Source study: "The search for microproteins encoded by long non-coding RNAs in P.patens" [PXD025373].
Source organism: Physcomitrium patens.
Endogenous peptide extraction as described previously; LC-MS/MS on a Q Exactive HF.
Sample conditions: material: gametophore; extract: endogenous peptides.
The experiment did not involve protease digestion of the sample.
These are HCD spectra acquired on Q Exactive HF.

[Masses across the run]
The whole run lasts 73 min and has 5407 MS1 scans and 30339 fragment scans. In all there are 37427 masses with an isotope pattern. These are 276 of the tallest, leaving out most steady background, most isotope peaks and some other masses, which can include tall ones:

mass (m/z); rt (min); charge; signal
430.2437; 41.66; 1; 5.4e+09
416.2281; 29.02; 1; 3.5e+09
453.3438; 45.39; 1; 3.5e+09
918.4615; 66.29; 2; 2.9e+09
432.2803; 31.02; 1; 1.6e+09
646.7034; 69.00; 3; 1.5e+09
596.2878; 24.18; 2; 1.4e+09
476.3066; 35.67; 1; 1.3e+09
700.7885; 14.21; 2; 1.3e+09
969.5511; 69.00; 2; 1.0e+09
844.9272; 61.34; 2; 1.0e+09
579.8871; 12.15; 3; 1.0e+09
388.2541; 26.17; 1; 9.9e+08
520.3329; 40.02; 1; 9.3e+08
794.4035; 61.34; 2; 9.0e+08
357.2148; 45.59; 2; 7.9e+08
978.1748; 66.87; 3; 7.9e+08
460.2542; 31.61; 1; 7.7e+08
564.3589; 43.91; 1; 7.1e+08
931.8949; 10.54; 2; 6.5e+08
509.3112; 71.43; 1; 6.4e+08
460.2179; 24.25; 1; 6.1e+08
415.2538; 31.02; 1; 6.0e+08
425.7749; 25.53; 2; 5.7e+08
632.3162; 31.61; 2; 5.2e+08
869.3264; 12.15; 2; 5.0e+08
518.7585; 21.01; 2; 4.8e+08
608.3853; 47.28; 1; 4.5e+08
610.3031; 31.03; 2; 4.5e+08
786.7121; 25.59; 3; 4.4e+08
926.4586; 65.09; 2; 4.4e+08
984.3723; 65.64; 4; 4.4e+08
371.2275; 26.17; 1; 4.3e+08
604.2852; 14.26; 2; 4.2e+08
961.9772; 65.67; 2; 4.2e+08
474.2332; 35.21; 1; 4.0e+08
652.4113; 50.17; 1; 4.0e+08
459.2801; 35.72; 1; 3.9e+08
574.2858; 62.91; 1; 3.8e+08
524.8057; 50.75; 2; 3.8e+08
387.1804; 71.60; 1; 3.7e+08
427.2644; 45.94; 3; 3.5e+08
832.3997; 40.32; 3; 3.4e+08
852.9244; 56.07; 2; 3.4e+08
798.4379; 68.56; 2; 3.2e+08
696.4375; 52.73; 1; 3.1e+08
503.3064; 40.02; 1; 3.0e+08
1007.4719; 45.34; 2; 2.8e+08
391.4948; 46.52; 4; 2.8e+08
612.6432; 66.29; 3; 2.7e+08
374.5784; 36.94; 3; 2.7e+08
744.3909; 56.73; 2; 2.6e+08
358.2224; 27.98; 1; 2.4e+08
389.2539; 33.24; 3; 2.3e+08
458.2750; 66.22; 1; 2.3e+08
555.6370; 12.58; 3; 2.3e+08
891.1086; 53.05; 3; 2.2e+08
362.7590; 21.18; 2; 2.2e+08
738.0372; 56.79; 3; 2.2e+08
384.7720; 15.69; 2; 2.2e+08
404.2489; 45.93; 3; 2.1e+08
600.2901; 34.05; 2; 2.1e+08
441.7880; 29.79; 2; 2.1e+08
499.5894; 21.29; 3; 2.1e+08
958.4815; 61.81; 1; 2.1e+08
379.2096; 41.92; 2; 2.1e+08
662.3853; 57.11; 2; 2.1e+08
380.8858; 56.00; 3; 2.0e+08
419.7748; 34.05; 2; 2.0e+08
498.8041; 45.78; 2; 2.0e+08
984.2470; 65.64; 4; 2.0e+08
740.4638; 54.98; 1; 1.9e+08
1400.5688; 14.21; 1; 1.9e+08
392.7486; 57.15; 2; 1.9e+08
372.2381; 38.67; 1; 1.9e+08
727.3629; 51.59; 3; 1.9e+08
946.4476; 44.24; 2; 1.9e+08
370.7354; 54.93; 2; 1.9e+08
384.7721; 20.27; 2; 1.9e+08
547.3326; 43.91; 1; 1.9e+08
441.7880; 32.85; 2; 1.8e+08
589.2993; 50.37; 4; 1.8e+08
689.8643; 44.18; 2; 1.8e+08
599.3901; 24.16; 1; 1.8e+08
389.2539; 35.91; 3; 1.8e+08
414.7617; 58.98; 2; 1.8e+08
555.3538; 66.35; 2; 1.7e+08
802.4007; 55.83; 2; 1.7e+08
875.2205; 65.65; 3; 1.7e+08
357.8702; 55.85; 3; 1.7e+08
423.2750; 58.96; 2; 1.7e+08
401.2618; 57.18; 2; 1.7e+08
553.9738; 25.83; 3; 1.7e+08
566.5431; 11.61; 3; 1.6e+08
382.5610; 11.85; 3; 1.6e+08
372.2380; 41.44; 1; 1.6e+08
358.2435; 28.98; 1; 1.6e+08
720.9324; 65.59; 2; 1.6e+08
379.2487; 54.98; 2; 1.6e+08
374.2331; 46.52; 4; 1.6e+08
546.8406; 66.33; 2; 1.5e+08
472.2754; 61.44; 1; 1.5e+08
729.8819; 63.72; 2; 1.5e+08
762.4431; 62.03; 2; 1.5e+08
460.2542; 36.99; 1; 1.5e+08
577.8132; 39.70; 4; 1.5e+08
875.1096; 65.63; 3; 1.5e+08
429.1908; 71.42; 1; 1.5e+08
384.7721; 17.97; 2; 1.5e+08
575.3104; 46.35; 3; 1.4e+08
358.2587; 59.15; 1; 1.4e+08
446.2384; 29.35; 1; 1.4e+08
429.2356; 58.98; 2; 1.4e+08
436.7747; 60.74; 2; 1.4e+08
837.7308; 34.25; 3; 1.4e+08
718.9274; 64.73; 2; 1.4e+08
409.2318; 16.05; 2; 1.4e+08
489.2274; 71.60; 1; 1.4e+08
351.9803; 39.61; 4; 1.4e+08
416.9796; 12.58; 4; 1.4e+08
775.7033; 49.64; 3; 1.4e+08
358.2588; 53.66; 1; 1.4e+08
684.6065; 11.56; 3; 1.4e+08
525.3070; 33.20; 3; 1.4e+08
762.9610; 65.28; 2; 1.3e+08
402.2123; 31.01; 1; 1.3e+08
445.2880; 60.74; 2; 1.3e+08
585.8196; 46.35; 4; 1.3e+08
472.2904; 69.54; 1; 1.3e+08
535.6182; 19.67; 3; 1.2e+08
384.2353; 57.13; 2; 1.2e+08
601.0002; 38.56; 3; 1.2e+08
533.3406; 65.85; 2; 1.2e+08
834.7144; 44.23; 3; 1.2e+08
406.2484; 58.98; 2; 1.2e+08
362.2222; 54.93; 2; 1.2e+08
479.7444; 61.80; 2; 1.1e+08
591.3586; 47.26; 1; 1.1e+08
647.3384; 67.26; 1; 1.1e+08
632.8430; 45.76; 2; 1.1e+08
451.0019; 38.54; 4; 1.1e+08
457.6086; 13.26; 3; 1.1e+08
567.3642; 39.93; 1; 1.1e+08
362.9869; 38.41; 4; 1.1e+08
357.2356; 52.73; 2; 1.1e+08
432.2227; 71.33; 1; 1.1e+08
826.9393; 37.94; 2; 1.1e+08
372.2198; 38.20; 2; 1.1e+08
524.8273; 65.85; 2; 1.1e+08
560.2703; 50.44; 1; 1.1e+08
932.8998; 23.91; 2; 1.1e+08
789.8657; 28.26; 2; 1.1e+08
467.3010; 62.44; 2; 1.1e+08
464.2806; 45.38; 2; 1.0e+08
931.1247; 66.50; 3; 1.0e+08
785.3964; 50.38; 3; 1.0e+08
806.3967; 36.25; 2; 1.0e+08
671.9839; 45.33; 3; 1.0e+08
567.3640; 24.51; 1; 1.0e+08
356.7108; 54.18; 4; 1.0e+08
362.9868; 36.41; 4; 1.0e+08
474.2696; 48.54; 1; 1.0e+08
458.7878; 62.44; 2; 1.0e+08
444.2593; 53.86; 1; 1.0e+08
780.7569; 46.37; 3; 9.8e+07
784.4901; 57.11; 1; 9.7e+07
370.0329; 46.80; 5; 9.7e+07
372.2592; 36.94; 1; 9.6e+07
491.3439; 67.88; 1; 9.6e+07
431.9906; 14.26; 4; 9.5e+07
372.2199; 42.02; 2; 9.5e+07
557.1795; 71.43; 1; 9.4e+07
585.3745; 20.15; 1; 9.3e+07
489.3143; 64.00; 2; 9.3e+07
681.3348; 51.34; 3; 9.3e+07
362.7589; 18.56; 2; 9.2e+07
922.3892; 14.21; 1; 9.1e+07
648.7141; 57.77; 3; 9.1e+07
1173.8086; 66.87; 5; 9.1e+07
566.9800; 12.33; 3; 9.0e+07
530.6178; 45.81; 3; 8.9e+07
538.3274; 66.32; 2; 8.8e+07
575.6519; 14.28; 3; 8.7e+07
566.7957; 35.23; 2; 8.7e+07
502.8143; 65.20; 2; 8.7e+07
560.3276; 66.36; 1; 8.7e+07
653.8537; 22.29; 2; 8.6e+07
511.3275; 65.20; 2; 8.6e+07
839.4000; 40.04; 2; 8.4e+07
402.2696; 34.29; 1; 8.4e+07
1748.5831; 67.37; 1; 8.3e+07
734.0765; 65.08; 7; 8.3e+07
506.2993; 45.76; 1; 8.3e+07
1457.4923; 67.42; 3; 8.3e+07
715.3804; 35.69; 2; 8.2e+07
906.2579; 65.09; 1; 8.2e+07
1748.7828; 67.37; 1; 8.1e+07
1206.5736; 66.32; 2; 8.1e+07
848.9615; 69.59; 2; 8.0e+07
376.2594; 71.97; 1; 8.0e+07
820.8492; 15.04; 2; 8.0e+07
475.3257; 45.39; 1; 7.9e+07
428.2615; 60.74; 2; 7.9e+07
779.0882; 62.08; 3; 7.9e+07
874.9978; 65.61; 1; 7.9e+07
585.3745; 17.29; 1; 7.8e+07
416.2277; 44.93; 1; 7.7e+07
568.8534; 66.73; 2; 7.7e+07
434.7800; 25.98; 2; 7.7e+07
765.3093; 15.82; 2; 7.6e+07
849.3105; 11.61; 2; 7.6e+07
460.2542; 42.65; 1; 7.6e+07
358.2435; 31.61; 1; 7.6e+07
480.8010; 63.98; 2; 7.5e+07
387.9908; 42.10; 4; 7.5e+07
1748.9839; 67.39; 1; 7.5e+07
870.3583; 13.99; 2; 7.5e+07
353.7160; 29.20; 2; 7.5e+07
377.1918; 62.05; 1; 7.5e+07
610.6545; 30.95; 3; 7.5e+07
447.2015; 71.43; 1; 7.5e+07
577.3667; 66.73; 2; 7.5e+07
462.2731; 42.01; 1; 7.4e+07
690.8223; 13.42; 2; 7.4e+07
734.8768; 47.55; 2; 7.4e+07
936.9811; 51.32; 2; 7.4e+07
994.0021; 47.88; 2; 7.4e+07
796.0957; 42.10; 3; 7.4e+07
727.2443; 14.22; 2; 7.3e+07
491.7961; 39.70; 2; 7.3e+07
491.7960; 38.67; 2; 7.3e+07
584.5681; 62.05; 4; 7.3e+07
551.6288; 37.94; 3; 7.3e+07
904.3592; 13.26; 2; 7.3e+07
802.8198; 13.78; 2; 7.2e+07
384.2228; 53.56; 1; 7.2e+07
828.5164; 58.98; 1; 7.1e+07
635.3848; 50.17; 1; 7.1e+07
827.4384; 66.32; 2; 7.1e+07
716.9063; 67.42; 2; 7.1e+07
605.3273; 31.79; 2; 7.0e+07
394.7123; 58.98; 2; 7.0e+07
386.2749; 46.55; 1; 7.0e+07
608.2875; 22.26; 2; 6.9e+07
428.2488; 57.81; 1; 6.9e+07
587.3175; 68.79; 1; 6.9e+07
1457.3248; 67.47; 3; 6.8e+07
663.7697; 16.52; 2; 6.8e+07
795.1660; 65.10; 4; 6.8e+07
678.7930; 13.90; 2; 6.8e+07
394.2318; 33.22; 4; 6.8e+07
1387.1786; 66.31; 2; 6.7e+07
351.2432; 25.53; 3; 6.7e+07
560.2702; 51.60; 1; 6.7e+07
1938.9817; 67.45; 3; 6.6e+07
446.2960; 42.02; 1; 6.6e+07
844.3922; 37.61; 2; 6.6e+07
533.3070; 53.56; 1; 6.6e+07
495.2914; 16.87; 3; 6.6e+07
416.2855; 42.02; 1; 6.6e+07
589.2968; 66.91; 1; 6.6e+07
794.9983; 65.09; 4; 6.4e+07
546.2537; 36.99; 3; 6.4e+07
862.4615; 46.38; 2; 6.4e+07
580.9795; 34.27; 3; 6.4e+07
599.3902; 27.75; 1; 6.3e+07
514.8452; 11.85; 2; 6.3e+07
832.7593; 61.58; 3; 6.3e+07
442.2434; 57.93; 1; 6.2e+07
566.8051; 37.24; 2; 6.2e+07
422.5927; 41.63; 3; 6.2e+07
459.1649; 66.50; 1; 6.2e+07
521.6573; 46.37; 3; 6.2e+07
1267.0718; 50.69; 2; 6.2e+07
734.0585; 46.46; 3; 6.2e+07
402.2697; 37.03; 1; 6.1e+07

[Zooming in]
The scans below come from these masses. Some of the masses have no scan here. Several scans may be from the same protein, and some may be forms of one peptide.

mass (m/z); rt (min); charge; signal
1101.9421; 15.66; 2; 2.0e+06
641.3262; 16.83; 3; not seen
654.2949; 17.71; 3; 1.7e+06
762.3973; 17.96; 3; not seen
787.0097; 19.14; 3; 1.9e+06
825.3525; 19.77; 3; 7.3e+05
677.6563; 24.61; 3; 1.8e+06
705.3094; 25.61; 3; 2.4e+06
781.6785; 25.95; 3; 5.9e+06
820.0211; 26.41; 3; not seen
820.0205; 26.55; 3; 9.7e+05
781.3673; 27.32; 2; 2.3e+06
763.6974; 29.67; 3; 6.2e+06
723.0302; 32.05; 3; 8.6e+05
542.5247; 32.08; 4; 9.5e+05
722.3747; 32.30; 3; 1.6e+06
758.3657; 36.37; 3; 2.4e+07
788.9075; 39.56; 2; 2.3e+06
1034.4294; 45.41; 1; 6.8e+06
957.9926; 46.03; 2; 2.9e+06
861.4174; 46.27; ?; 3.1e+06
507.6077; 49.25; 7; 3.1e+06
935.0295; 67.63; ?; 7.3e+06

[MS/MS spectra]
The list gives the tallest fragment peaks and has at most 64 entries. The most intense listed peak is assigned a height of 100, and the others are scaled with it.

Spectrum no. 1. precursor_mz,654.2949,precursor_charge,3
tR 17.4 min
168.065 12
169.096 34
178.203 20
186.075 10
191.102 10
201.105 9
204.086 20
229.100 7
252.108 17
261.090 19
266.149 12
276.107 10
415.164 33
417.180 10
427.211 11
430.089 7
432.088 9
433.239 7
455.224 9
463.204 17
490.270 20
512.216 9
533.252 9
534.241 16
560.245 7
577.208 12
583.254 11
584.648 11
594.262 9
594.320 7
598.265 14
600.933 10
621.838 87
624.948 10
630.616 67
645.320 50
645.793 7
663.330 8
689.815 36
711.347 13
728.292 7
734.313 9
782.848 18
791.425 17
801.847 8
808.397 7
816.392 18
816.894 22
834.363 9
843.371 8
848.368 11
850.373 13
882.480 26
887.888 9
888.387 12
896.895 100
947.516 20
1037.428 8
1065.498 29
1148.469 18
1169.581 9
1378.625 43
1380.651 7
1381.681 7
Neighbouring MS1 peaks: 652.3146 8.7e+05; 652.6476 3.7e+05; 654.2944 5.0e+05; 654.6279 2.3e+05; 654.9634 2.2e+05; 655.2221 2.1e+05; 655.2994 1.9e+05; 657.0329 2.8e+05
Labelled peaks: 169.096 b2, 191.102 y2, 266.149 b3, 415.164 int(PMGE), 427.211 y8^2, 433.239 y4, 455.224 int(PDNK), 512.216 int(PPMGE), 533.252 y10^2, 583.254 b6, 598.265 y17^3, 630.616 y18^3, 645.320 y6, 689.815 y13^2, 782.848 y15^2, 848.368 y16^2, 887.888 y17-H2O^2, 888.387 y17-NH3^2, 896.895 y17^2, 1065.498 y10, 1378.625 y13
Putative peptide: APPMGEPSEPDAHPDNKTA, very high
Protein: GRAM domain-containing protein (LOC112274821, A0A2K1IMD1)

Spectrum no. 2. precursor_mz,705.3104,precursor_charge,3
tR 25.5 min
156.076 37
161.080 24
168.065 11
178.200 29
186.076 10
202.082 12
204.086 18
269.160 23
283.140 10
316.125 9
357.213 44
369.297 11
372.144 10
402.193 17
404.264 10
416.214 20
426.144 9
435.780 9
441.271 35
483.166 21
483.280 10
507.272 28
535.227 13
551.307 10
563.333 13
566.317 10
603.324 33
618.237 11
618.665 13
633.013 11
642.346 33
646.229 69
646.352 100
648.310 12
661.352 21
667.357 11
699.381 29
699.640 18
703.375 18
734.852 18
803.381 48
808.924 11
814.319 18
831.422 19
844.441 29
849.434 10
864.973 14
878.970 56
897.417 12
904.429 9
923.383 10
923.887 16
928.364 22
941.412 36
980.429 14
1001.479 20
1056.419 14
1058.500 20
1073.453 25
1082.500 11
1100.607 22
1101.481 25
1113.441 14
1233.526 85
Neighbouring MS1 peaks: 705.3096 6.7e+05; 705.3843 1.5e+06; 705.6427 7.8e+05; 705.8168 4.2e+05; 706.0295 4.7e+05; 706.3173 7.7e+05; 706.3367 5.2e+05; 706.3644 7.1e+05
Labelled peaks: 156.076 y1, 269.160 y2, 283.140 int(PAN), 372.144 b6^2, 402.193 y7^2, 426.144 b3, 483.166 b4, 535.227 int(PAHND), 618.237 a5, 646.229 b5, 648.310 int(PAHNDI), 699.640 parent-NH3^3, 734.852 y14^2, 803.381 y7, 814.319 b7, 904.429 y8, 923.383 b17^2, 923.887 b17^2 iso1, 928.364 b8, 1001.479 y9, 1056.419 b9, 1058.500 y10, 1113.441 b10
Putative peptide: (ac)-MDHGYPANQGPTPAHNDIH, very high
Protein: GRAM domain-containing protein (LOC112274821, A0A2K1IMD1)

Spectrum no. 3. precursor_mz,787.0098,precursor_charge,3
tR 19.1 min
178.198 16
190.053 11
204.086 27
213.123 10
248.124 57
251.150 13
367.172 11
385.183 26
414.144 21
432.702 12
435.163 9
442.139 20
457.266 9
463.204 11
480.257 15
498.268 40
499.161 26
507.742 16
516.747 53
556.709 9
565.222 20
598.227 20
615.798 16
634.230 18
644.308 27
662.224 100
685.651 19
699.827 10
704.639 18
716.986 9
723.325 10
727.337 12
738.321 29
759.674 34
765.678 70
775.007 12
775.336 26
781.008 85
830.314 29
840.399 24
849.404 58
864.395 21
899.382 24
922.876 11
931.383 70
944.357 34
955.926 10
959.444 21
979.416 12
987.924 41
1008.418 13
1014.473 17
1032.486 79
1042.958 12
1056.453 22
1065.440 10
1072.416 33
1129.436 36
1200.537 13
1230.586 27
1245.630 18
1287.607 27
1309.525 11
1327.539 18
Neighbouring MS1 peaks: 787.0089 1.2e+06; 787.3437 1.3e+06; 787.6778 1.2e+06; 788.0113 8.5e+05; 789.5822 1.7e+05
Labelled peaks: 190.053 b1, 248.124 y2, 251.150 int(IH), 367.172 y3-H2O, 385.183 y3, 414.144 a3, 432.702 y7^2, 435.163 b4-CH4SO, 442.139 b3, 480.257 y4-H2O, 498.268 y4, 499.161 b4, 507.742 y9-H2O^2, 516.747 y9^2, 556.709 b10-NH3^2, 565.222 b10^2, 598.227 b5-CH4SO, 615.798 y11^2, 634.230 a5, 644.308 y12^2, 662.224 b5, 685.651 y19^3, 699.827 y13-NH3^2, 727.337 y6, 765.678 parent-CH4SO^3, 781.008 parent-H2O^3, 830.314 b7, 840.399 y16-H2O^2, 849.404 y16^2, 864.395 y7, 922.876 b17-NH3^2, 931.383 b17^2, 944.357 b8, 959.444 y18^2, 979.416 b18-NH3^2, 987.924 b18^2, 1008.418 b9-CH4SO, 1014.473 y9-H2O, 1032.486 y9, 1056.453 b19^2, 1065.440 b10-CH4SO, 1072.416 b9, 1129.436 b10, 1230.586 y11, 1287.607 y12, 1309.525 b12-H2O, 1327.539 b12
Putative peptide: (ac)-M(ox)DHGYPANQGPTPAHNDIHTQ, very high
Protein: GRAM domain-containing protein (LOC112274821, A0A2K1IMD1)

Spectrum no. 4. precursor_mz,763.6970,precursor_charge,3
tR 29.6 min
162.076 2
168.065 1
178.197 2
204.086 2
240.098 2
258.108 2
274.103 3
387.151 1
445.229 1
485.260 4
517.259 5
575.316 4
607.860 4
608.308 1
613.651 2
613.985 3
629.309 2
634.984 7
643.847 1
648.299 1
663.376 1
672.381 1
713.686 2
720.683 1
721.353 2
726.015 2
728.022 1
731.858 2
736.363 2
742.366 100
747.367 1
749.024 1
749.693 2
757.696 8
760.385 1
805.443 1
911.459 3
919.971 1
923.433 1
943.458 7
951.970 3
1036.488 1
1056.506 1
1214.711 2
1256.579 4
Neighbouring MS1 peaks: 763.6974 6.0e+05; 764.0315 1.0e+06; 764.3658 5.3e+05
Labelled peaks: 240.098 b3-H2O, 258.108 b3, 387.151 b4, 445.229 y4, 485.260 y8-CH4SO^2, 517.259 y8^2, 726.015 y19^3, 731.858 y12^2, 742.366 parent-CH4SO^3, 757.696 parent-H2O^3, 919.971 y16-CH4SO^2, 943.458 y16-NH3^2, 951.970 y16^2, 1036.488 y18-NH3^2, 1256.579 b12
Putative peptide: (ac)-ASGEPTLERSGEM(ox)RERPSLE, high
Protein: Uncharacterized protein (A0A7I4DXN8)

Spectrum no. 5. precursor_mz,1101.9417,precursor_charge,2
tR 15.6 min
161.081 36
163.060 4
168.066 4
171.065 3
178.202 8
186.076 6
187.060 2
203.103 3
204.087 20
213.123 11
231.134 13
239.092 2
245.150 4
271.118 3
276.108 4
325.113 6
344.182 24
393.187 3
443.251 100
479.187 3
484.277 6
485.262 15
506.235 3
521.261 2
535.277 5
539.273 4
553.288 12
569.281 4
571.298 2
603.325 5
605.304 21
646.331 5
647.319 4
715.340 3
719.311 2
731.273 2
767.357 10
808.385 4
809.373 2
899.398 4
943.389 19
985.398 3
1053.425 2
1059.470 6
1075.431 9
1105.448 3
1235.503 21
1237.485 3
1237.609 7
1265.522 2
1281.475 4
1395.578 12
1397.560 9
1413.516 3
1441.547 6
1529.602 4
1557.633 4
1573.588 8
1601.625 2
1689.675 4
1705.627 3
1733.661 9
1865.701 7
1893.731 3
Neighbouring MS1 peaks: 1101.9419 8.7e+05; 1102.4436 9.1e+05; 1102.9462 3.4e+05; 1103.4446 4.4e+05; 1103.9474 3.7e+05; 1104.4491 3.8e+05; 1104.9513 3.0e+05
Labelled peaks: nothing assigned
Putative peptide: none found

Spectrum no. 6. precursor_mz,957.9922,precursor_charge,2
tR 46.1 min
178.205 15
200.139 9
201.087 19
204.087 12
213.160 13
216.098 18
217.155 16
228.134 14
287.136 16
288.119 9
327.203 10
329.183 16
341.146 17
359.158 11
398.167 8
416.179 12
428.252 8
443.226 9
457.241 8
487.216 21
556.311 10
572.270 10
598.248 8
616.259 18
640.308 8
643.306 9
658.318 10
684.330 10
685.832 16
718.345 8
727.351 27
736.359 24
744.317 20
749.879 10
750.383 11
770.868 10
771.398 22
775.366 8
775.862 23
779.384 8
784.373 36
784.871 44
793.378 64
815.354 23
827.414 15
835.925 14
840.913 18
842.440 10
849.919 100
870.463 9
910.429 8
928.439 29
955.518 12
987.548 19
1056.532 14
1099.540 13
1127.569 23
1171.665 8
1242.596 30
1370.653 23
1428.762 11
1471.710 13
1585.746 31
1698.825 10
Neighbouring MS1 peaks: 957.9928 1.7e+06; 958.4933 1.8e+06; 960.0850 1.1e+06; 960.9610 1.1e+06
Labelled peaks: 200.139 int(KA), 201.087 b2, 213.160 int(IV), 216.098 int(TN), 217.155 y2, 228.134 int(NI), 287.136 int(SAQ), 288.119 b3, 327.203 int(NIV), 329.183 int(TNI), 341.146 b4-H2O, 359.158 b4, 416.179 int(ESAQ), 428.252 int(LKAD), 487.216 b5, 598.248 b6-H2O, 616.259 b6, 685.832 b14^2, 727.351 b15-H2O^2, 736.359 b15^2, 744.317 b7, 784.373 b16-H2O^2, 784.871 b16-NH3^2, 793.378 b16^2, 815.354 b8, 840.913 b17-H2O^2, 849.919 b17^2, 910.429 b9-H2O, 928.439 b9, 987.548 y10, 1056.532 b10, 1127.569 b11, 1171.665 y12, 1242.596 b12, 1370.653 b14, 1428.762 y14, 1471.710 b15, 1585.746 b16, 1698.825 b17
Putative peptide: AESAQEQALKADGATNIVV, very high
Protein: Glutaredoxin domain-containing protein (LOC112285011, A0A2K1KB13)

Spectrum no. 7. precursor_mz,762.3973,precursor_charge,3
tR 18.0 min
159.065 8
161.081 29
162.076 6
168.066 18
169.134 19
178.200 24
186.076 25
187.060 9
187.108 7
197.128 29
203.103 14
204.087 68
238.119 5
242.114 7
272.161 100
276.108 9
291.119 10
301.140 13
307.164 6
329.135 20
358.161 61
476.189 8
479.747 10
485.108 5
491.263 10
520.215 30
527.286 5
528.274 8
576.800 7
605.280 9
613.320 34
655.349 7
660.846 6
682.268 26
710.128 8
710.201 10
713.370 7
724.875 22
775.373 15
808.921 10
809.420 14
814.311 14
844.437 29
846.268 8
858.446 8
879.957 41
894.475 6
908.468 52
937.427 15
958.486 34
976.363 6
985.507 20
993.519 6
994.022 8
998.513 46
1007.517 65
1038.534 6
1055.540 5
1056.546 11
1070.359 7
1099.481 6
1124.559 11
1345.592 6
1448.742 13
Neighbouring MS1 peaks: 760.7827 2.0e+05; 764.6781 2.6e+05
Labelled peaks: 272.161 y3, 479.747 b9^2, 491.263 int(PPPAQ), 527.286 y6, 528.274 b10^2, 576.800 b11^2, 660.846 b13^2, 724.875 b14^2, 808.921 b16^2, 809.420 b16^2 iso1, 844.437 b17^2, 879.957 b18^2, 908.468 b19^2, 958.486 b9, 998.513 b21-H2O^2, 1007.517 b21^2, 1055.540 b10, 1448.742 b14
Putative peptide: GHKHQTTPAPPPAQPAAAGPTPVG, high
Protein: GRAM domain-containing protein (LOC112274821, A0A2K1IMD1)

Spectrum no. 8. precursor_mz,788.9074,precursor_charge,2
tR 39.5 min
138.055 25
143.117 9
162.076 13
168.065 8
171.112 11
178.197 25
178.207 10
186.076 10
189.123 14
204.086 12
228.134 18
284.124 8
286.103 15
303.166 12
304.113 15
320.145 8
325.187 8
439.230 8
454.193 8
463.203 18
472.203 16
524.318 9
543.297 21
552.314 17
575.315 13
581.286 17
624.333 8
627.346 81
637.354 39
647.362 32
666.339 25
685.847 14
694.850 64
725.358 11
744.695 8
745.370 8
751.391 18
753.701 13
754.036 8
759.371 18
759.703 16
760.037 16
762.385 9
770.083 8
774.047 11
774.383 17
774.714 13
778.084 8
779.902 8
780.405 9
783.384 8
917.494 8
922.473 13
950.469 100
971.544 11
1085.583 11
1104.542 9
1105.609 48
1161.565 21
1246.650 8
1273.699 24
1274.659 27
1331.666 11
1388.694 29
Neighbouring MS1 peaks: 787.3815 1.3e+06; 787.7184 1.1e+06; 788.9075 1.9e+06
Labelled peaks: 171.112 y2-H2O, 189.123 y2, 228.134 y3-H2O, 284.124 int(DPA), 286.103 b3-H2O, 303.166 y4, 304.113 b3, 325.187 int(PGGL), 439.230 int(PGGLGG), 454.193 b5-H2O, 472.203 b5, 581.286 b13^2, 627.346 y8, 637.354 y15^2, 666.339 b15^2, 685.847 b16-H2O^2, 694.850 b16^2, 725.358 b7, 751.391 b17^2, 779.902 parent-H2O^2, 780.405 parent-H2O^2 iso1, 922.473 a10, 950.469 b10, 1104.542 b12, 1105.609 y13, 1161.565 b13, 1246.650 a14, 1273.699 y15, 1274.659 b14, 1331.666 b15, 1388.694 b16
Putative peptide: TSDPAPRGPAPGGLGGLG, very high
Protein: GRAM domain-containing protein (LOC112274821, A0A2K1IMD1)

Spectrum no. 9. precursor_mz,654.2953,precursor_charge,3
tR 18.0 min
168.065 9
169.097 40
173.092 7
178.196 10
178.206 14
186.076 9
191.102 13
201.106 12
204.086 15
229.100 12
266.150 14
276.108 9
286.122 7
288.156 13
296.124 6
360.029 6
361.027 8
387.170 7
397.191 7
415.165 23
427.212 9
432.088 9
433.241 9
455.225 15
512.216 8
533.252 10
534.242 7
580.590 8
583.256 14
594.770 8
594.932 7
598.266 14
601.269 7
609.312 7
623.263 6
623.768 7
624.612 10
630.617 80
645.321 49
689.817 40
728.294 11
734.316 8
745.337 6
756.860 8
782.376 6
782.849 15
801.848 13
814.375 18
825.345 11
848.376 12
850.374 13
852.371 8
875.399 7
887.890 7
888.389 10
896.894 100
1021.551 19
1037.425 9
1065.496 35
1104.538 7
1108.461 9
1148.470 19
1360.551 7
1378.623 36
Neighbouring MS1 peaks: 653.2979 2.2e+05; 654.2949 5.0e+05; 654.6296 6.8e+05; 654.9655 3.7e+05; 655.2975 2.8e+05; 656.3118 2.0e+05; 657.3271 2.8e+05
Same precursor as scan 1. The peaks in common include that scan's y10^2, y13, y13^2, y15^2, y16^2, y17^2, y17^3 and y18^3.
Labelled peaks: 169.097 b2, 173.092 y2-H2O, 191.102 y2, 201.106 int(PM-CO), 229.100 int(PM), 266.150 b3, 286.122 int(PMG), 397.191 b4, 415.165 int(PMGE), 427.212 y8^2, 433.241 y4, 455.225 int(PDNK), 512.216 int(PPMGE), 533.252 y10^2, 583.256 b6, 598.266 y17^3, 630.617 y18^3, 645.321 y6, 689.817 y13^2, 745.337 y14-H2O^2, 782.376 y7, 782.849 y15^2, 848.376 y16^2, 887.890 y17-H2O^2, 888.389 y17-NH3^2, 896.894 y17^2, 1065.496 y10, 1108.461 b11, 1378.623 y13
Putative peptide: APPMGEPSEPDAHPDNKTA, very high
Protein: GRAM domain-containing protein (LOC112274821, A0A2K1IMD1)

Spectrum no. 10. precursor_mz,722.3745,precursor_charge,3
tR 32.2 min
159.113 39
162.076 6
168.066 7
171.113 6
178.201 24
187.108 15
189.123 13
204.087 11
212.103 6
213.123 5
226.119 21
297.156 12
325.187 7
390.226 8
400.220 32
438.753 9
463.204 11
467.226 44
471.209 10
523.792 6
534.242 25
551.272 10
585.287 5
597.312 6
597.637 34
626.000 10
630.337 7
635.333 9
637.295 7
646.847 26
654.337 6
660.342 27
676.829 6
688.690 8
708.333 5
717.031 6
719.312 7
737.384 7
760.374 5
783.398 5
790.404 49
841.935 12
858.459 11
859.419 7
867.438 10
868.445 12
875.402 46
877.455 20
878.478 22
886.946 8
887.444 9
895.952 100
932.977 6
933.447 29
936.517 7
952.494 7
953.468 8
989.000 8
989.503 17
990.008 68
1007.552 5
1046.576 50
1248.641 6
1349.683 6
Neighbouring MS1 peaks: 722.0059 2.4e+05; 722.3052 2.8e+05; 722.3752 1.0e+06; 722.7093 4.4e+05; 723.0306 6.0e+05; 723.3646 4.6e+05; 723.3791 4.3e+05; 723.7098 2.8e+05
Labelled peaks: 159.113 a2, 171.113 y2-H2O, 187.108 b2, 189.123 y2, 212.103 int(PGG), 226.119 int(GPA), 297.156 int(PQA), 325.187 int(VPQ), 400.220 y5, 523.792 y12^2, 551.272 b11-H2O^2, 630.337 int(PQAPVH), 637.295 int(PVHTSD), 660.342 y21^3, 790.404 b16-H2O^2, 841.935 y18^2, 868.445 y19-H2O^2, 877.455 y19^2, 878.478 y10, 932.977 y20-NH3^2, 989.000 b21^2, 989.503 b21^2 iso1, 990.008 y21^2, 1046.576 y12, 1248.641 y14, 1349.683 y15
Putative peptide: SVPQAPVHTSDPAPRGPAPGGLG, high
Protein: GRAM domain-containing protein (LOC112274821, A0A2K1IMD1)

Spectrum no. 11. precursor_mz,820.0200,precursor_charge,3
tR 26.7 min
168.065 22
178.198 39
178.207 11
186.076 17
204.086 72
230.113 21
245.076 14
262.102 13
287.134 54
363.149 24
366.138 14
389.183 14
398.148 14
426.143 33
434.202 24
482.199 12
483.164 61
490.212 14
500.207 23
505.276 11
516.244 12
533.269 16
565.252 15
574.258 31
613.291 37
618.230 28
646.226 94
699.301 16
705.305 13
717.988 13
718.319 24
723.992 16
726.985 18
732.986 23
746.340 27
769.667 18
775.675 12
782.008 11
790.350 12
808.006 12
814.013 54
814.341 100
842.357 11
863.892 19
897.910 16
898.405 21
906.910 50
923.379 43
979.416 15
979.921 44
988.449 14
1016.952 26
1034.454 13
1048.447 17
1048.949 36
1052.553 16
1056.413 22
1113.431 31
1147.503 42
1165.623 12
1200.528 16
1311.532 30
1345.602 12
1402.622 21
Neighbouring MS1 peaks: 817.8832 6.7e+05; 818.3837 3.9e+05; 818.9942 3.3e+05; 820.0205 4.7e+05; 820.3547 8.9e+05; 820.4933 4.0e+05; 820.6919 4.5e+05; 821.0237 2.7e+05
Compared with scan 2, the neutral mass is about 344.13 Da heavier. Recurring here: that scan's b3, b4, b5, b9, b10 and b17^2. Shifted by that mass, divided by the ion's charge: that scan's y1 to 500.207 (y4 here), y2 to 613.291 (y5 here), y7 to 1147.503 (y10 here), y7^2 to 574.258 (y10^2 here), y9 to 1345.602 (y12 here).
Labelled peaks: 230.113 int(TQ), 245.076 y2-NH3, 262.102 y2, 363.149 y3, 389.183 int(GYPA), 398.148 a3, 426.143 b3, 482.199 y4-H2O, 483.164 b4, 490.212 y8^2, 500.207 y4, 565.252 y10-H2O^2, 574.258 y10^2, 613.291 y5, 618.230 a5, 646.226 b5, 723.992 y20^3, 814.013 parent-H2O^3, 814.341 parent-NH3^3, 842.357 y7, 897.910 y17-H2O^2, 898.405 y17-NH3^2, 906.910 y17^2, 923.379 b17^2, 979.416 y8, 979.921 b18^2, 988.449 y18^2, 1016.952 y19^2, 1048.447 b19^2, 1048.949 b19^2 iso1, 1056.413 b9, 1113.431 b10, 1147.503 y10, 1311.532 b12, 1345.602 y12, 1402.622 y13
Putative peptide: (ac)-MDHGYPANQGPTPAHNDIHTQD, very high
Protein: GRAM domain-containing protein (LOC112274821, A0A2K1IMD1)

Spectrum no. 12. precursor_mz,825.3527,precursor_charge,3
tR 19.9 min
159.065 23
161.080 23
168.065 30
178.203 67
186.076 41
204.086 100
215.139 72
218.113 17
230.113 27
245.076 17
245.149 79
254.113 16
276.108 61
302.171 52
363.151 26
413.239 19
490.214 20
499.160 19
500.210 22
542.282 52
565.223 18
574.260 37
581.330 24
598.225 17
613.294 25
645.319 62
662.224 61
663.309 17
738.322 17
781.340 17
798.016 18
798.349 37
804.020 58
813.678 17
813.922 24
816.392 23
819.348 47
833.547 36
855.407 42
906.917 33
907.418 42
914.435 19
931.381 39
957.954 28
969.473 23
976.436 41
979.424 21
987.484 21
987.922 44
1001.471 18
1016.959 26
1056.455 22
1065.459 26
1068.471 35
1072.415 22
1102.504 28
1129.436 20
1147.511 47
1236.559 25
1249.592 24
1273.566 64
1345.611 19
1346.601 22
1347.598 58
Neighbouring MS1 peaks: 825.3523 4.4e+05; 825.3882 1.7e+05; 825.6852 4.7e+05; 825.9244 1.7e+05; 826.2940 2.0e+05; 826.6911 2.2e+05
Compared with scan 11, the neutral mass is about 16.00 Da heavier. Shared peaks include scan 11's y5, y8, y8^2, y10, y10^2, y12, y17^2 and y19^2. Moved by the same mass, divided by the ion's charge: scan 11's b4 to 499.160, b5 to 662.224, b9 to 1072.415, b10 to 1129.436, b17^2 to 931.381.
Labelled peaks: 245.076 y2-NH3, 363.151 y3, 490.214 y8^2, 499.160 b4, 500.210 y4, 565.223 b10^2, 574.260 y10^2, 598.225 b5-CH4SO, 613.294 y5, 662.224 b5, 804.020 parent-CH4SO^3, 819.348 parent-H2O^3, 906.917 y17^2, 907.418 y17^2 iso1, 931.381 b17^2, 979.424 y8, 987.922 b18^2, 1016.959 y19^2, 1056.455 b19^2, 1072.415 b9, 1129.436 b10, 1147.511 y10, 1345.611 y12
Putative peptide: (ac)-M(ox)DHGYPANQGPTPAHNDIHTQD, high
Protein: GRAM domain-containing protein (LOC112274821, A0A2K1IMD1)

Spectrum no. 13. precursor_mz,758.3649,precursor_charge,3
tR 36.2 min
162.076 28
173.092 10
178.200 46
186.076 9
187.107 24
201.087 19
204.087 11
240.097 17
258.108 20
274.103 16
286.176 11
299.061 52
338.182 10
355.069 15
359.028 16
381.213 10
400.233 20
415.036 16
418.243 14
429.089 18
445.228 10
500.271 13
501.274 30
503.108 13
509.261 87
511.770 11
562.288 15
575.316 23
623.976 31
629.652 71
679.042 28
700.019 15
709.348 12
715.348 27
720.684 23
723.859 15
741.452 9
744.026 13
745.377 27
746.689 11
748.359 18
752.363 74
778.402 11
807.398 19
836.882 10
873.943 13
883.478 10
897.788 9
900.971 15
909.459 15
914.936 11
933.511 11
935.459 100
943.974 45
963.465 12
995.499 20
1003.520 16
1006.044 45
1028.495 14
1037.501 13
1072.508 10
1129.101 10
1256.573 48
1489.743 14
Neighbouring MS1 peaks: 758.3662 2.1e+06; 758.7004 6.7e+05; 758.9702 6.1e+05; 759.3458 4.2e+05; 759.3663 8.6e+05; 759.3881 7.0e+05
Against scan 4, this peptide measures about 16.00 Da lighter. Shared peaks include scan 4's b3, b12 and y4. Moved by the same mass, divided by the ion's charge: that scan's y8^2 to 509.261, y12^2 to 723.859, y16^2 to 943.974, y19^3 to 720.684.
Labelled peaks: 173.092 a2, 201.087 b2, 240.097 b3-H2O, 258.108 b3, 274.103 int(SGE), 445.228 y4, 509.261 y8^2, 715.348 y12-NH3^2, 720.684 y19^3, 723.859 y12^2, 752.363 parent-H2O^3, 836.882 b15^2, 914.936 b16^2, 935.459 y16-NH3^2, 943.974 y16^2, 963.465 b17^2, 1028.495 y18-NH3^2, 1256.573 b12
Putative peptide: (ac)-ASGEPTLERSGEMRERPSLE, high
Protein: Uncharacterized protein (A0A7I4DXN8)

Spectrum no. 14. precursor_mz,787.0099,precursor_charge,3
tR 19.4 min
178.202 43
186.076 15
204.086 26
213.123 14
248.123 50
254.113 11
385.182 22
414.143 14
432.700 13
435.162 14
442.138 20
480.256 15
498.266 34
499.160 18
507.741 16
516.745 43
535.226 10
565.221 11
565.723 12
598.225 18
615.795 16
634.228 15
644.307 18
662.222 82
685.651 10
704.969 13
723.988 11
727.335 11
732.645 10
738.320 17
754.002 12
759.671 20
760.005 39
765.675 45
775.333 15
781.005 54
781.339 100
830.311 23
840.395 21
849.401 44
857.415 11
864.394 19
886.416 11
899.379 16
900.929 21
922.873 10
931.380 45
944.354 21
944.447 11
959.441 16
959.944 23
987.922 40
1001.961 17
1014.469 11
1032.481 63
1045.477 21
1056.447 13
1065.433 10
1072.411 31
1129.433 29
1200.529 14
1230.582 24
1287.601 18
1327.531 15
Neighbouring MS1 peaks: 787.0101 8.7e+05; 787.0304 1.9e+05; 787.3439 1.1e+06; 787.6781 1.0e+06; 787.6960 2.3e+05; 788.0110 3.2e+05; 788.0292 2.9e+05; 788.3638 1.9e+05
The same precursor as scan 3 and at about the same time. The peaks in common include that scan's y9^2, y11, y11^2, y12, y12^2, y16^2, y18^2 and y19^3.
Labelled peaks: 248.123 y2, 385.182 y3, 414.143 a3, 432.700 y7^2, 435.162 b4-CH4SO, 442.138 b3, 480.256 y4-H2O, 498.266 y4, 499.160 b4, 507.741 y9-H2O^2, 516.745 y9^2, 535.226 int(PAHND), 565.221 b10^2, 565.723 b10^2 iso1, 598.225 b5-CH4SO, 615.795 y11^2, 634.228 a5, 644.307 y12^2, 662.222 b5, 685.651 y19^3, 723.988 y20^3, 727.335 y6, 765.675 parent-CH4SO^3, 781.005 parent-H2O^3, 781.339 parent-NH3^3, 830.311 b7, 840.395 y16-H2O^2, 849.401 y16^2, 864.394 y7, 922.873 b17-NH3^2, 931.380 b17^2, 944.354 b8, 959.441 y18^2, 959.944 y18^2 iso1, 987.922 b18^2, 1014.469 y9-H2O, 1032.481 y9, 1056.447 b19^2, 1065.433 b10-CH4SO, 1072.411 b9, 1129.433 b10, 1230.582 y11, 1287.601 y12, 1327.531 b12
Putative peptide: (ac)-M(ox)DHGYPANQGPTPAHNDIHTQ, high
Protein: GRAM domain-containing protein (LOC112274821, A0A2K1IMD1)

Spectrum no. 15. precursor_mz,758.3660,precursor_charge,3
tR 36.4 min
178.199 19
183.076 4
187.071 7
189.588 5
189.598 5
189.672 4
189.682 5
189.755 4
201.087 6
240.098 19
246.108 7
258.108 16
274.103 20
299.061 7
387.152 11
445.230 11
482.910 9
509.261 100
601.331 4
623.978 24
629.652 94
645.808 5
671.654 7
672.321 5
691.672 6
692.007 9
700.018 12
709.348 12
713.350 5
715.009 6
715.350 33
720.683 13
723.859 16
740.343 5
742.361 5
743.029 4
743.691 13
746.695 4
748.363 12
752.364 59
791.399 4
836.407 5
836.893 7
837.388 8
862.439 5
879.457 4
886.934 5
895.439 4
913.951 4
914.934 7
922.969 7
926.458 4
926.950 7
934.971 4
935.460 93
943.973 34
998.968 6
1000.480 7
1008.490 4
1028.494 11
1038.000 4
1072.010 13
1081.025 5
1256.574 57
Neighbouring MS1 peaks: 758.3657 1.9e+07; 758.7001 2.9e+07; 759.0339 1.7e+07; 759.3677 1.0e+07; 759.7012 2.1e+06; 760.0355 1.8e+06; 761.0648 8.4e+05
The same precursor as scan 13 and at about the same time. Recurring here: that scan's b3, b12, b16^2, y4, y8^2, y12^2, y16^2 and y19^3.
Labelled peaks: 183.076 b2-H2O, 187.071 int(GE), 201.087 b2, 240.098 b3-H2O, 258.108 b3, 274.103 int(SGE), 387.152 b4, 445.230 y4, 509.261 y8^2, 601.331 y5, 645.808 y11^2, 691.672 y18^3, 692.007 y18^3 iso1, 713.350 y6-NH3, 715.350 y12-NH3^2, 720.683 y19^3, 723.859 y12^2, 752.364 parent-H2O^3, 836.407 y14-NH3^2, 886.934 y15-NH3^2, 895.439 y15^2, 914.934 b16^2, 934.971 y16-H2O^2, 935.460 y16-NH3^2, 943.973 y16^2, 1000.480 y8-NH3, 1008.490 y17^2, 1028.494 y18-NH3^2, 1072.010 y19-NH3^2, 1256.574 b12
Putative peptide: (ac)-ASGEPTLERSGEMRERPSLE, high
Protein: Uncharacterized protein (A0A7I4DXN8)

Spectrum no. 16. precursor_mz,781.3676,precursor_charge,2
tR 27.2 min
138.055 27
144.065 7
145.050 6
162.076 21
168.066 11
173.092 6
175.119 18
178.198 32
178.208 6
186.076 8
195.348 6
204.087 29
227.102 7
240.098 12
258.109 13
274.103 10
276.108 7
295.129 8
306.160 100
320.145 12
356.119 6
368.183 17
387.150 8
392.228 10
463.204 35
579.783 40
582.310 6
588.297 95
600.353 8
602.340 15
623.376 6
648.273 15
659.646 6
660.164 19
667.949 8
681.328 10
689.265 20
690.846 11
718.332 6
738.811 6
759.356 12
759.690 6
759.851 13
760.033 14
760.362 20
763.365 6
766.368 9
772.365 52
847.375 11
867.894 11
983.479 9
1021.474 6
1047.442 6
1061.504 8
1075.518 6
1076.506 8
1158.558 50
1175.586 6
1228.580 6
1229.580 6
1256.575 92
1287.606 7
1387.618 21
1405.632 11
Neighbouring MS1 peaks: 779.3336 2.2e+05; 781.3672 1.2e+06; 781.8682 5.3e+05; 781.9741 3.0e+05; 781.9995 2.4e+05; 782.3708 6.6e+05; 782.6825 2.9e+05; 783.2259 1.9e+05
Relative to scan 13, the neutral mass is about 711.35 Da lighter. Recurring here: scan 13's b3 and b12. Moved by the same mass, divided by the ion's charge: scan 13's y16^2 to 588.297 (y10^2 here).
Labelled peaks: 173.092 a2, 175.119 y1, 227.102 int(EP), 240.098 b3-H2O, 258.109 b3, 274.103 int(SGE), 306.160 y2, 387.150 b4, 579.783 y10-NH3^2, 588.297 y10^2, 681.328 y12^2, 718.332 y6-NH3, 772.365 parent-H2O^2, 847.375 y7-NH3, 983.479 b9, 1061.504 y9-NH3, 1158.558 y10-NH3, 1175.586 y10, 1228.580 a12, 1229.580 a12 iso1, 1256.575 b12, 1287.606 y11-NH3, 1387.618 b13
Putative peptide: (ac)-ASGEPTLERSGEMR, high
Protein: Uncharacterized protein (A0A7I4DXN8)

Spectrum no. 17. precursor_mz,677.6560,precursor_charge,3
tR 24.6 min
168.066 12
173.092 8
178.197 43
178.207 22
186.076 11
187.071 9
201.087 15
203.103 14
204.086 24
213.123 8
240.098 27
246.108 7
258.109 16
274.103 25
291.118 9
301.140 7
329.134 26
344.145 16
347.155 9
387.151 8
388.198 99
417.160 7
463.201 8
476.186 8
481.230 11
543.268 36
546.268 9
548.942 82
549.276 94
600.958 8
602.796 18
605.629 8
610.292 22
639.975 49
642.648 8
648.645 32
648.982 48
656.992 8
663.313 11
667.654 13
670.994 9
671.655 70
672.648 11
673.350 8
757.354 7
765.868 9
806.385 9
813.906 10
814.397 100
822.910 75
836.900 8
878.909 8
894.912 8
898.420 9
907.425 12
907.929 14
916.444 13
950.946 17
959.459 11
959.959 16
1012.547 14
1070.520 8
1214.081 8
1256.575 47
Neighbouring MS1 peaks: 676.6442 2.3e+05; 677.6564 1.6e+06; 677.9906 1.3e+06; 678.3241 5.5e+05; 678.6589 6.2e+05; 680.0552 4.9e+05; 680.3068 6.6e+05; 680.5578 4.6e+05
Relative to scan 13, the neutral mass is about 242.13 Da lighter. Recurring here: that scan's b2, b3 and b12. Moved by the same mass, divided by the ion's charge: scan 13's y4 to 203.103 (y2 here), y8^2 to 388.198 (y6^2 here), y12^2 to 602.796 (y10^2 here), y16^2 to 822.910 (y14^2 here), y19^3 to 639.975 (y17^3 here).
Labelled peaks: 173.092 a2, 187.071 int(GE), 201.087 b2, 203.103 y2, 240.098 b3-H2O, 258.109 b3, 274.103 int(SGE), 387.151 b4, 388.198 y6^2, 481.230 y8^2, 602.796 y10^2, 639.975 y17^3, 671.655 parent-H2O^3, 765.868 y13-NH3^2, 813.906 y14-H2O^2, 814.397 y14-NH3^2, 822.910 y14^2, 878.909 y15-NH3^2, 907.425 y16-NH3^2, 907.929 y16-NH3^2 iso1, 950.946 y17-NH3^2, 959.459 y17^2, 959.959 y17^2 iso1, 1070.520 b10, 1256.575 b12
Putative peptide: (ac)-ASGEPTLERSGEMRERPS, high
Protein: Uncharacterized protein (A0A7I4DXN8)

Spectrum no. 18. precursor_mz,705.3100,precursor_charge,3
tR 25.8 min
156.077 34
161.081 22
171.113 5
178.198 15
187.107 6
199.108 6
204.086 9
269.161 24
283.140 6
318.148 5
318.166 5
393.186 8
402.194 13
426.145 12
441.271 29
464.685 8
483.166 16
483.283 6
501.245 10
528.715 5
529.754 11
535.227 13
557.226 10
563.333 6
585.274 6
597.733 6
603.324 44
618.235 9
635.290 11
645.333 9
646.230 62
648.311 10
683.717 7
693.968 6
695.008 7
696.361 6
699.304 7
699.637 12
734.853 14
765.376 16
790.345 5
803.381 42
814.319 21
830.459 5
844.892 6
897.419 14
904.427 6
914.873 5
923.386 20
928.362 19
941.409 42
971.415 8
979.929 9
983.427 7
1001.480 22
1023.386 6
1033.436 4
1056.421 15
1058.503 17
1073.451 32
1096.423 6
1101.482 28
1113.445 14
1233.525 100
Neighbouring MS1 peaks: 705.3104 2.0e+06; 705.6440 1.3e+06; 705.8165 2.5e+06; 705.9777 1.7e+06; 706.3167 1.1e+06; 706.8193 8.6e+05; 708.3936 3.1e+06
The same precursor as scan 2 and at about the same time. Recurring here: scan 2's y1, y2, y7, y7^2, y8, y9, y10 and y14^2.
Labelled peaks: 156.077 y1, 171.113 int(PT-CO), 199.108 int(PT), 269.161 y2, 283.140 int(PAN), 318.148 y5^2, 393.186 y7-H2O^2, 402.194 y7^2, 426.145 b3, 464.685 b8^2, 483.166 b4, 501.245 y9^2, 528.715 b9^2, 529.754 y10^2, 535.227 int(PAHND), 557.226 b10^2, 585.274 y11-NH3^2, 618.235 a5, 635.290 y5, 646.230 b5, 648.311 int(PAHNDI), 699.304 parent-H2O^3, 699.637 parent-NH3^3, 734.853 y14^2, 803.381 y7, 814.319 b7, 844.892 y16^2, 904.427 y8, 914.873 b17-NH3^2, 923.386 b17^2, 928.362 b8, 971.415 b18-NH3^2, 979.929 b18^2, 1001.480 y9, 1056.421 b9, 1058.503 y10, 1096.423 b10-NH3, 1113.445 b10
Putative peptide: (ac)-MDHGYPANQGPTPAHNDIH, very high
Protein: GRAM domain-containing protein (LOC112274821, A0A2K1IMD1)

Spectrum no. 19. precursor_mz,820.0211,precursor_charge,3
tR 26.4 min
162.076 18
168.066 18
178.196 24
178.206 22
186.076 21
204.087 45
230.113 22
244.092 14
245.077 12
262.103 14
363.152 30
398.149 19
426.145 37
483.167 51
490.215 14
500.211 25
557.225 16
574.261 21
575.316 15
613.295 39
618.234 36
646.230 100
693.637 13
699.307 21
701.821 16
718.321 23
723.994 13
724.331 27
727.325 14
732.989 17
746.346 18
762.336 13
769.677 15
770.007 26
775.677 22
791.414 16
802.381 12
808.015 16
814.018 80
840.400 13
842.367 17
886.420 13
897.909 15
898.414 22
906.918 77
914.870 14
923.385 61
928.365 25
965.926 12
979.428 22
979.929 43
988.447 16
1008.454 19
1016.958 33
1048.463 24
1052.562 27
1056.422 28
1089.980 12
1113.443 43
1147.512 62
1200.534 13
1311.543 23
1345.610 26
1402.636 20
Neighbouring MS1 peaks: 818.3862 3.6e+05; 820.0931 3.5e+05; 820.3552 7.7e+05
Same precursor as scan 11 and at about the same time. The peaks in common include scan 11's y10, y10^2, y12, y13, y17^2, y18^2, y19^2 and y20^3.
Labelled peaks: 230.113 int(TQ), 244.092 y2-H2O, 245.077 y2-NH3, 262.103 y2, 363.152 y3, 398.149 a3, 426.145 b3, 483.167 b4, 490.215 y8^2, 500.211 y4, 557.225 b10^2, 574.261 y10^2, 613.295 y5, 618.234 a5, 646.230 b5, 701.821 y13^2, 723.994 y20^3, 724.331 y20^3 iso1, 762.336 y21^3, 814.018 parent-H2O^3, 842.367 y7, 897.909 y17-H2O^2, 898.414 y17-H2O^2 iso1, 906.918 y17^2, 914.870 b17-NH3^2, 923.385 b17^2, 928.365 b8, 979.428 y8, 979.929 b18^2, 988.447 y18^2, 1008.454 y19-NH3^2, 1016.958 y19^2, 1048.463 b19^2, 1056.422 b9, 1089.980 b20-H2O^2, 1113.443 b10, 1147.512 y10, 1311.543 b12, 1345.610 y12, 1402.636 y13
Putative peptide: (ac)-MDHGYPANQGPTPAHNDIHTQD, very high
Protein: GRAM domain-containing protein (LOC112274821, A0A2K1IMD1)

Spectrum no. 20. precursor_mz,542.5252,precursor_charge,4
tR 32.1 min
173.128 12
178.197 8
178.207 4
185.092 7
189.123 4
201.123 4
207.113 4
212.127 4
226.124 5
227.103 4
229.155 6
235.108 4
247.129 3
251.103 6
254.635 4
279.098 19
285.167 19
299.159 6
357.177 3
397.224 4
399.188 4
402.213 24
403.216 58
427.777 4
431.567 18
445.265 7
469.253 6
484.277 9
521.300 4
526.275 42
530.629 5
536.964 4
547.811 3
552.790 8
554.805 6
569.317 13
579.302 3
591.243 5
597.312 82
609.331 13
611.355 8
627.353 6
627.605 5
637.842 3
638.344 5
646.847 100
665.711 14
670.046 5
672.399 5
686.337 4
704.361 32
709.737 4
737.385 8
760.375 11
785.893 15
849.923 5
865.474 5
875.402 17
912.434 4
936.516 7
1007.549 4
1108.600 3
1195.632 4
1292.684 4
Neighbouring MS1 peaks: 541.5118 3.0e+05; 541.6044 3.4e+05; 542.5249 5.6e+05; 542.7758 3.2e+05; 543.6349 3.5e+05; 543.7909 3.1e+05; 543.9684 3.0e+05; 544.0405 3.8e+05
Labelled peaks: 185.092 int(PS), 189.123 y2, 207.113 int(AY-CO), 226.124 b4-H2O^2, 235.108 int(AY), 251.103 int(YD-CO), 254.635 b5-H2O^2, 279.098 int(YD), 285.167 b2, 299.159 b6^2, 357.177 int(PSTA), 431.567 y13^3, 469.253 b4, 526.275 b5, 554.805 y11^2, 569.317 a6, 579.302 b6-H2O, 591.243 int(PSGAYD), 597.312 b6, 637.842 y13-H2O^2, 638.344 y13-H2O^2 iso1, 646.847 y13^2, 704.361 y14^2, 737.385 y7, 760.375 b7, 785.893 y15^2, 849.923 y17^2, 865.474 y8, 875.402 b8, 936.516 y9, 1007.549 y10, 1108.600 y11, 1195.632 y12, 1292.684 y13
Putative peptide: RQPSGAYDPSTAAKTDKGFLG, very high
Protein: GRAM domain-containing protein (LOC112274821, A0A2K1IMD1)

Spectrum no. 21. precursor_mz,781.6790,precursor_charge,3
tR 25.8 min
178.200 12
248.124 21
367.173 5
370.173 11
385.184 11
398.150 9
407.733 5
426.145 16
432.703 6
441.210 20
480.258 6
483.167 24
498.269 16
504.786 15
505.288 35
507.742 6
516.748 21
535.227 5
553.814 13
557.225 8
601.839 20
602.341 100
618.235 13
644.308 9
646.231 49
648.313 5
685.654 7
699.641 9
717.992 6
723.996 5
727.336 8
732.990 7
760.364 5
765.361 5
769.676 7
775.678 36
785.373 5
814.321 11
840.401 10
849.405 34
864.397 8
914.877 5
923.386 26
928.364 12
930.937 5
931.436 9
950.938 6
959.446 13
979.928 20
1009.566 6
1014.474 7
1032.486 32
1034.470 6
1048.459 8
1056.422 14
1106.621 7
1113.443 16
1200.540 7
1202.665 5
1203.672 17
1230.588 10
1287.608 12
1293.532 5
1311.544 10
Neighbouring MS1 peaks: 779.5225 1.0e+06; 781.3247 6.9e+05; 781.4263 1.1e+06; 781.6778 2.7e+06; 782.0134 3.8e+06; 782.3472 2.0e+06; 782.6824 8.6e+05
Relative to scan 3, this peptide measures about 15.99 Da lighter. Shared peaks include that scan's y9, y9^2, y11, y12, y12^2, y16^2, y18^2 and y19^3. Shifted by that mass: scan 3's b3 to 426.145, b4 to 483.167, b5 to 646.231, b7 to 814.321, b8 to 928.364.
Labelled peaks: 248.124 y2, 367.173 y3-H2O, 385.184 y3, 398.150 a3, 426.145 b3, 432.703 y7^2, 480.258 y4-H2O, 483.167 b4, 498.269 y4, 507.742 y9-H2O^2, 516.748 y9^2, 535.227 int(PAHND), 557.225 b10^2, 618.235 a5, 644.308 y12^2, 646.231 b5, 648.313 int(PAHNDI), 685.654 y19^3, 723.996 y20^3, 727.336 y6, 765.361 y14^2, 775.678 parent-H2O^3, 814.321 b7, 840.401 y16-H2O^2, 849.405 y16^2, 864.397 y7, 914.877 b17-NH3^2, 923.386 b17^2, 928.364 b8, 930.937 y17^2, 931.436 y17^2 iso1, 950.938 y18-NH3^2, 959.446 y18^2, 979.928 b18^2, 1014.474 y9-H2O, 1032.486 y9, 1048.459 b19^2, 1056.422 b9, 1113.443 b10, 1230.588 y11, 1287.608 y12, 1293.532 b12-H2O, 1311.544 b12
Putative peptide: (ac)-MDHGYPANQGPTPAHNDIHTQ, very high
Protein: GRAM domain-containing protein (LOC112274821, A0A2K1IMD1)

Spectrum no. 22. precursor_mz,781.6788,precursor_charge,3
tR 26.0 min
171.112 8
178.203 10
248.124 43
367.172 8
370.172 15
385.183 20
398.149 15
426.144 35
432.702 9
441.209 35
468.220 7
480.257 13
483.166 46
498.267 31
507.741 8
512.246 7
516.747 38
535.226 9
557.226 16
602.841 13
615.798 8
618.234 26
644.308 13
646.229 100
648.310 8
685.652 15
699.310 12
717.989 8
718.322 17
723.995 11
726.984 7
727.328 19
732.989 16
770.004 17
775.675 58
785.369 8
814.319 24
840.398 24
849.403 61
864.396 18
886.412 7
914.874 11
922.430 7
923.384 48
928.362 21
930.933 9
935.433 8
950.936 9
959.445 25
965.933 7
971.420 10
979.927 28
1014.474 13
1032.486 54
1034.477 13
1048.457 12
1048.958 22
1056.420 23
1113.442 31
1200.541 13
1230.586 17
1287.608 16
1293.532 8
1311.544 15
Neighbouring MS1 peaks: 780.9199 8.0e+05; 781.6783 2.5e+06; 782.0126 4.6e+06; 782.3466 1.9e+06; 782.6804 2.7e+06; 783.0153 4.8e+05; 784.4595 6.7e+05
The same precursor as scan 21 and at about the same time. The peaks in common include that scan's y11, y12, y12^2, y16^2, y17^2, y18^2, y19^3 and y20^3.
Labelled peaks: 248.124 y2, 367.172 y3-H2O, 385.183 y3, 398.149 a3, 426.144 b3, 432.702 y7^2, 468.220 y8^2, 480.257 y4-H2O, 483.166 b4, 498.267 y4, 507.741 y9-H2O^2, 516.747 y9^2, 535.226 int(PAHND), 557.226 b10^2, 615.798 y11^2, 618.234 a5, 644.308 y12^2, 646.229 b5, 648.310 int(PAHNDI), 685.652 y19^3, 723.995 y20^3, 775.675 parent-H2O^3, 814.319 b7, 840.398 y16-H2O^2, 849.403 y16^2, 864.396 y7, 914.874 b17-NH3^2, 923.384 b17^2, 928.362 b8, 930.933 y17^2, 935.433 y8, 950.936 y18-NH3^2, 959.445 y18^2, 971.420 b18-NH3^2, 979.927 b18^2, 1014.474 y9-H2O, 1032.486 y9, 1048.457 b19^2, 1048.958 b19^2 iso1, 1056.420 b9, 1113.442 b10, 1230.586 y11, 1287.608 y12, 1293.532 b12-H2O, 1311.544 b12
Putative peptide: (ac)-MDHGYPANQGPTPAHNDIHTQ, very high
Protein: GRAM domain-containing protein (LOC112274821, A0A2K1IMD1)

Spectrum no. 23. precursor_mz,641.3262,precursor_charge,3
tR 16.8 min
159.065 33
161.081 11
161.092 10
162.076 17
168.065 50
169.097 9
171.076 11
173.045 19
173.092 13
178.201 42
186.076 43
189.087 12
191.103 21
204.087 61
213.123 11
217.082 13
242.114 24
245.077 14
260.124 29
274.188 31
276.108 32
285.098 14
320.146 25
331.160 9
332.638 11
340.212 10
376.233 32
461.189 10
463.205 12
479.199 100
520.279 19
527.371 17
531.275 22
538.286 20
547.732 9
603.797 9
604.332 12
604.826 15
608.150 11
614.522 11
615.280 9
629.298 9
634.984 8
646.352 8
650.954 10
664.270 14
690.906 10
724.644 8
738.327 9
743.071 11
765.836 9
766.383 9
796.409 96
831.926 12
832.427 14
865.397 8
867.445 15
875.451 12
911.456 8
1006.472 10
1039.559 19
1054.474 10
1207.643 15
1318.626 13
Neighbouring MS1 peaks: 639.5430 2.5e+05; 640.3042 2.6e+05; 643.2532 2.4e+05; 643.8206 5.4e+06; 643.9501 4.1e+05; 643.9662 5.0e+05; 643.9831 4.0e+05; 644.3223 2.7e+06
Labelled peaks: 161.092 a2, 171.076 b2-H2O, 189.087 b2, 242.114 b3-H2O, 260.124 b3, 274.188 y2, 331.160 b4, 520.279 y9^2, 604.332 y11^2, 796.409 y15^2, 831.926 y16^2, 832.427 y16^2 iso1, 865.397 b10-H2O, 867.445 y17^2, 1039.559 y9, 1207.643 y11
Putative peptide: TSAAPESAPAPPKQEADVR, high
Protein: Flavodoxin-like domain-containing protein (LOC112291487, A9RYP3)

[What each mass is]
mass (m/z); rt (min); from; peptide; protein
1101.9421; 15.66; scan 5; unassigned; -
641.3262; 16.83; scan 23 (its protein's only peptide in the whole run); TSAAPESAPAPPKQEADVR; Flavodoxin-like domain-containing protein (A9RYP3) (rests on one peptide)
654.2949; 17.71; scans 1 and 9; APPMGEPSEPDAHPDNKTA; GRAM domain-containing protein (A0A2K1IMD1)
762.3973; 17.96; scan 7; GHKHQTTPAPPPAQPAAAGPTPVG; GRAM domain-containing protein (A0A2K1IMD1)
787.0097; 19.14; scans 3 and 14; (ac)-M(ox)DHGYPANQGPTPAHNDIHTQ; GRAM domain-containing protein (A0A2K1IMD1)
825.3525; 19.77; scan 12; (ac)-M(ox)DHGYPANQGPTPAHNDIHTQD; GRAM domain-containing protein (A0A2K1IMD1)
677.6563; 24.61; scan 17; (ac)-ASGEPTLERSGEMRERPS; Uncharacterized protein (A0A7I4DXN8)
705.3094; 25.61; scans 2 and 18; (ac)-MDHGYPANQGPTPAHNDIH; GRAM domain-containing protein (A0A2K1IMD1)
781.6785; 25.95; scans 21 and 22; (ac)-MDHGYPANQGPTPAHNDIHTQ; GRAM domain-containing protein (A0A2K1IMD1)
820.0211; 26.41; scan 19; (ac)-MDHGYPANQGPTPAHNDIHTQD; GRAM domain-containing protein (A0A2K1IMD1)
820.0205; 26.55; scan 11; (ac)-MDHGYPANQGPTPAHNDIHTQD; GRAM domain-containing protein (A0A2K1IMD1)
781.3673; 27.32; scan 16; (ac)-ASGEPTLERSGEMR; Uncharacterized protein (A0A7I4DXN8)
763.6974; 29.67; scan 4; (ac)-ASGEPTLERSGEM(ox)RERPSLE; Uncharacterized protein (A0A7I4DXN8)
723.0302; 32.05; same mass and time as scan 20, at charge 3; RQPSGAYDPSTAAKTDKGFLG; GRAM domain-containing protein (A0A2K1IMD1)
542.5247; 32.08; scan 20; RQPSGAYDPSTAAKTDKGFLG; GRAM domain-containing protein (A0A2K1IMD1)
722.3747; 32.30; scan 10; SVPQAPVHTSDPAPRGPAPGGLG; GRAM domain-containing protein (A0A2K1IMD1)
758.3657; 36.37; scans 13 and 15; (ac)-ASGEPTLERSGEMRERPSLE; Uncharacterized protein (A0A7I4DXN8)
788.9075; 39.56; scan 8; TSDPAPRGPAPGGLGGLG; GRAM domain-containing protein (A0A2K1IMD1)
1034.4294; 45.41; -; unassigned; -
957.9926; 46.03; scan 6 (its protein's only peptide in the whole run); AESAQEQALKADGATNIVV; Glutaredoxin domain-containing protein (A0A2K1KB13) (rests on one peptide)
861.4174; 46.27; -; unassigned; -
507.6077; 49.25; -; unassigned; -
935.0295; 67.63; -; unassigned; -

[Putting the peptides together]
- Scans 1, 2, 3, 7, 8, 9, 10, 11, 12, 14, 18, 19, 20, 21 and 22: 8 peptides of GRAM domain-containing protein (LOC112274821, A0A2K1IMD1). These scans cover residues 1-22, 55-73, 82-107 and 128-172 of its 433 residues.
- Scans 4, 13, 15, 16 and 17: 3 peptides of Uncharacterized protein (A0A7I4DXN8). These scans cover residues 2-21 of its 100 residues.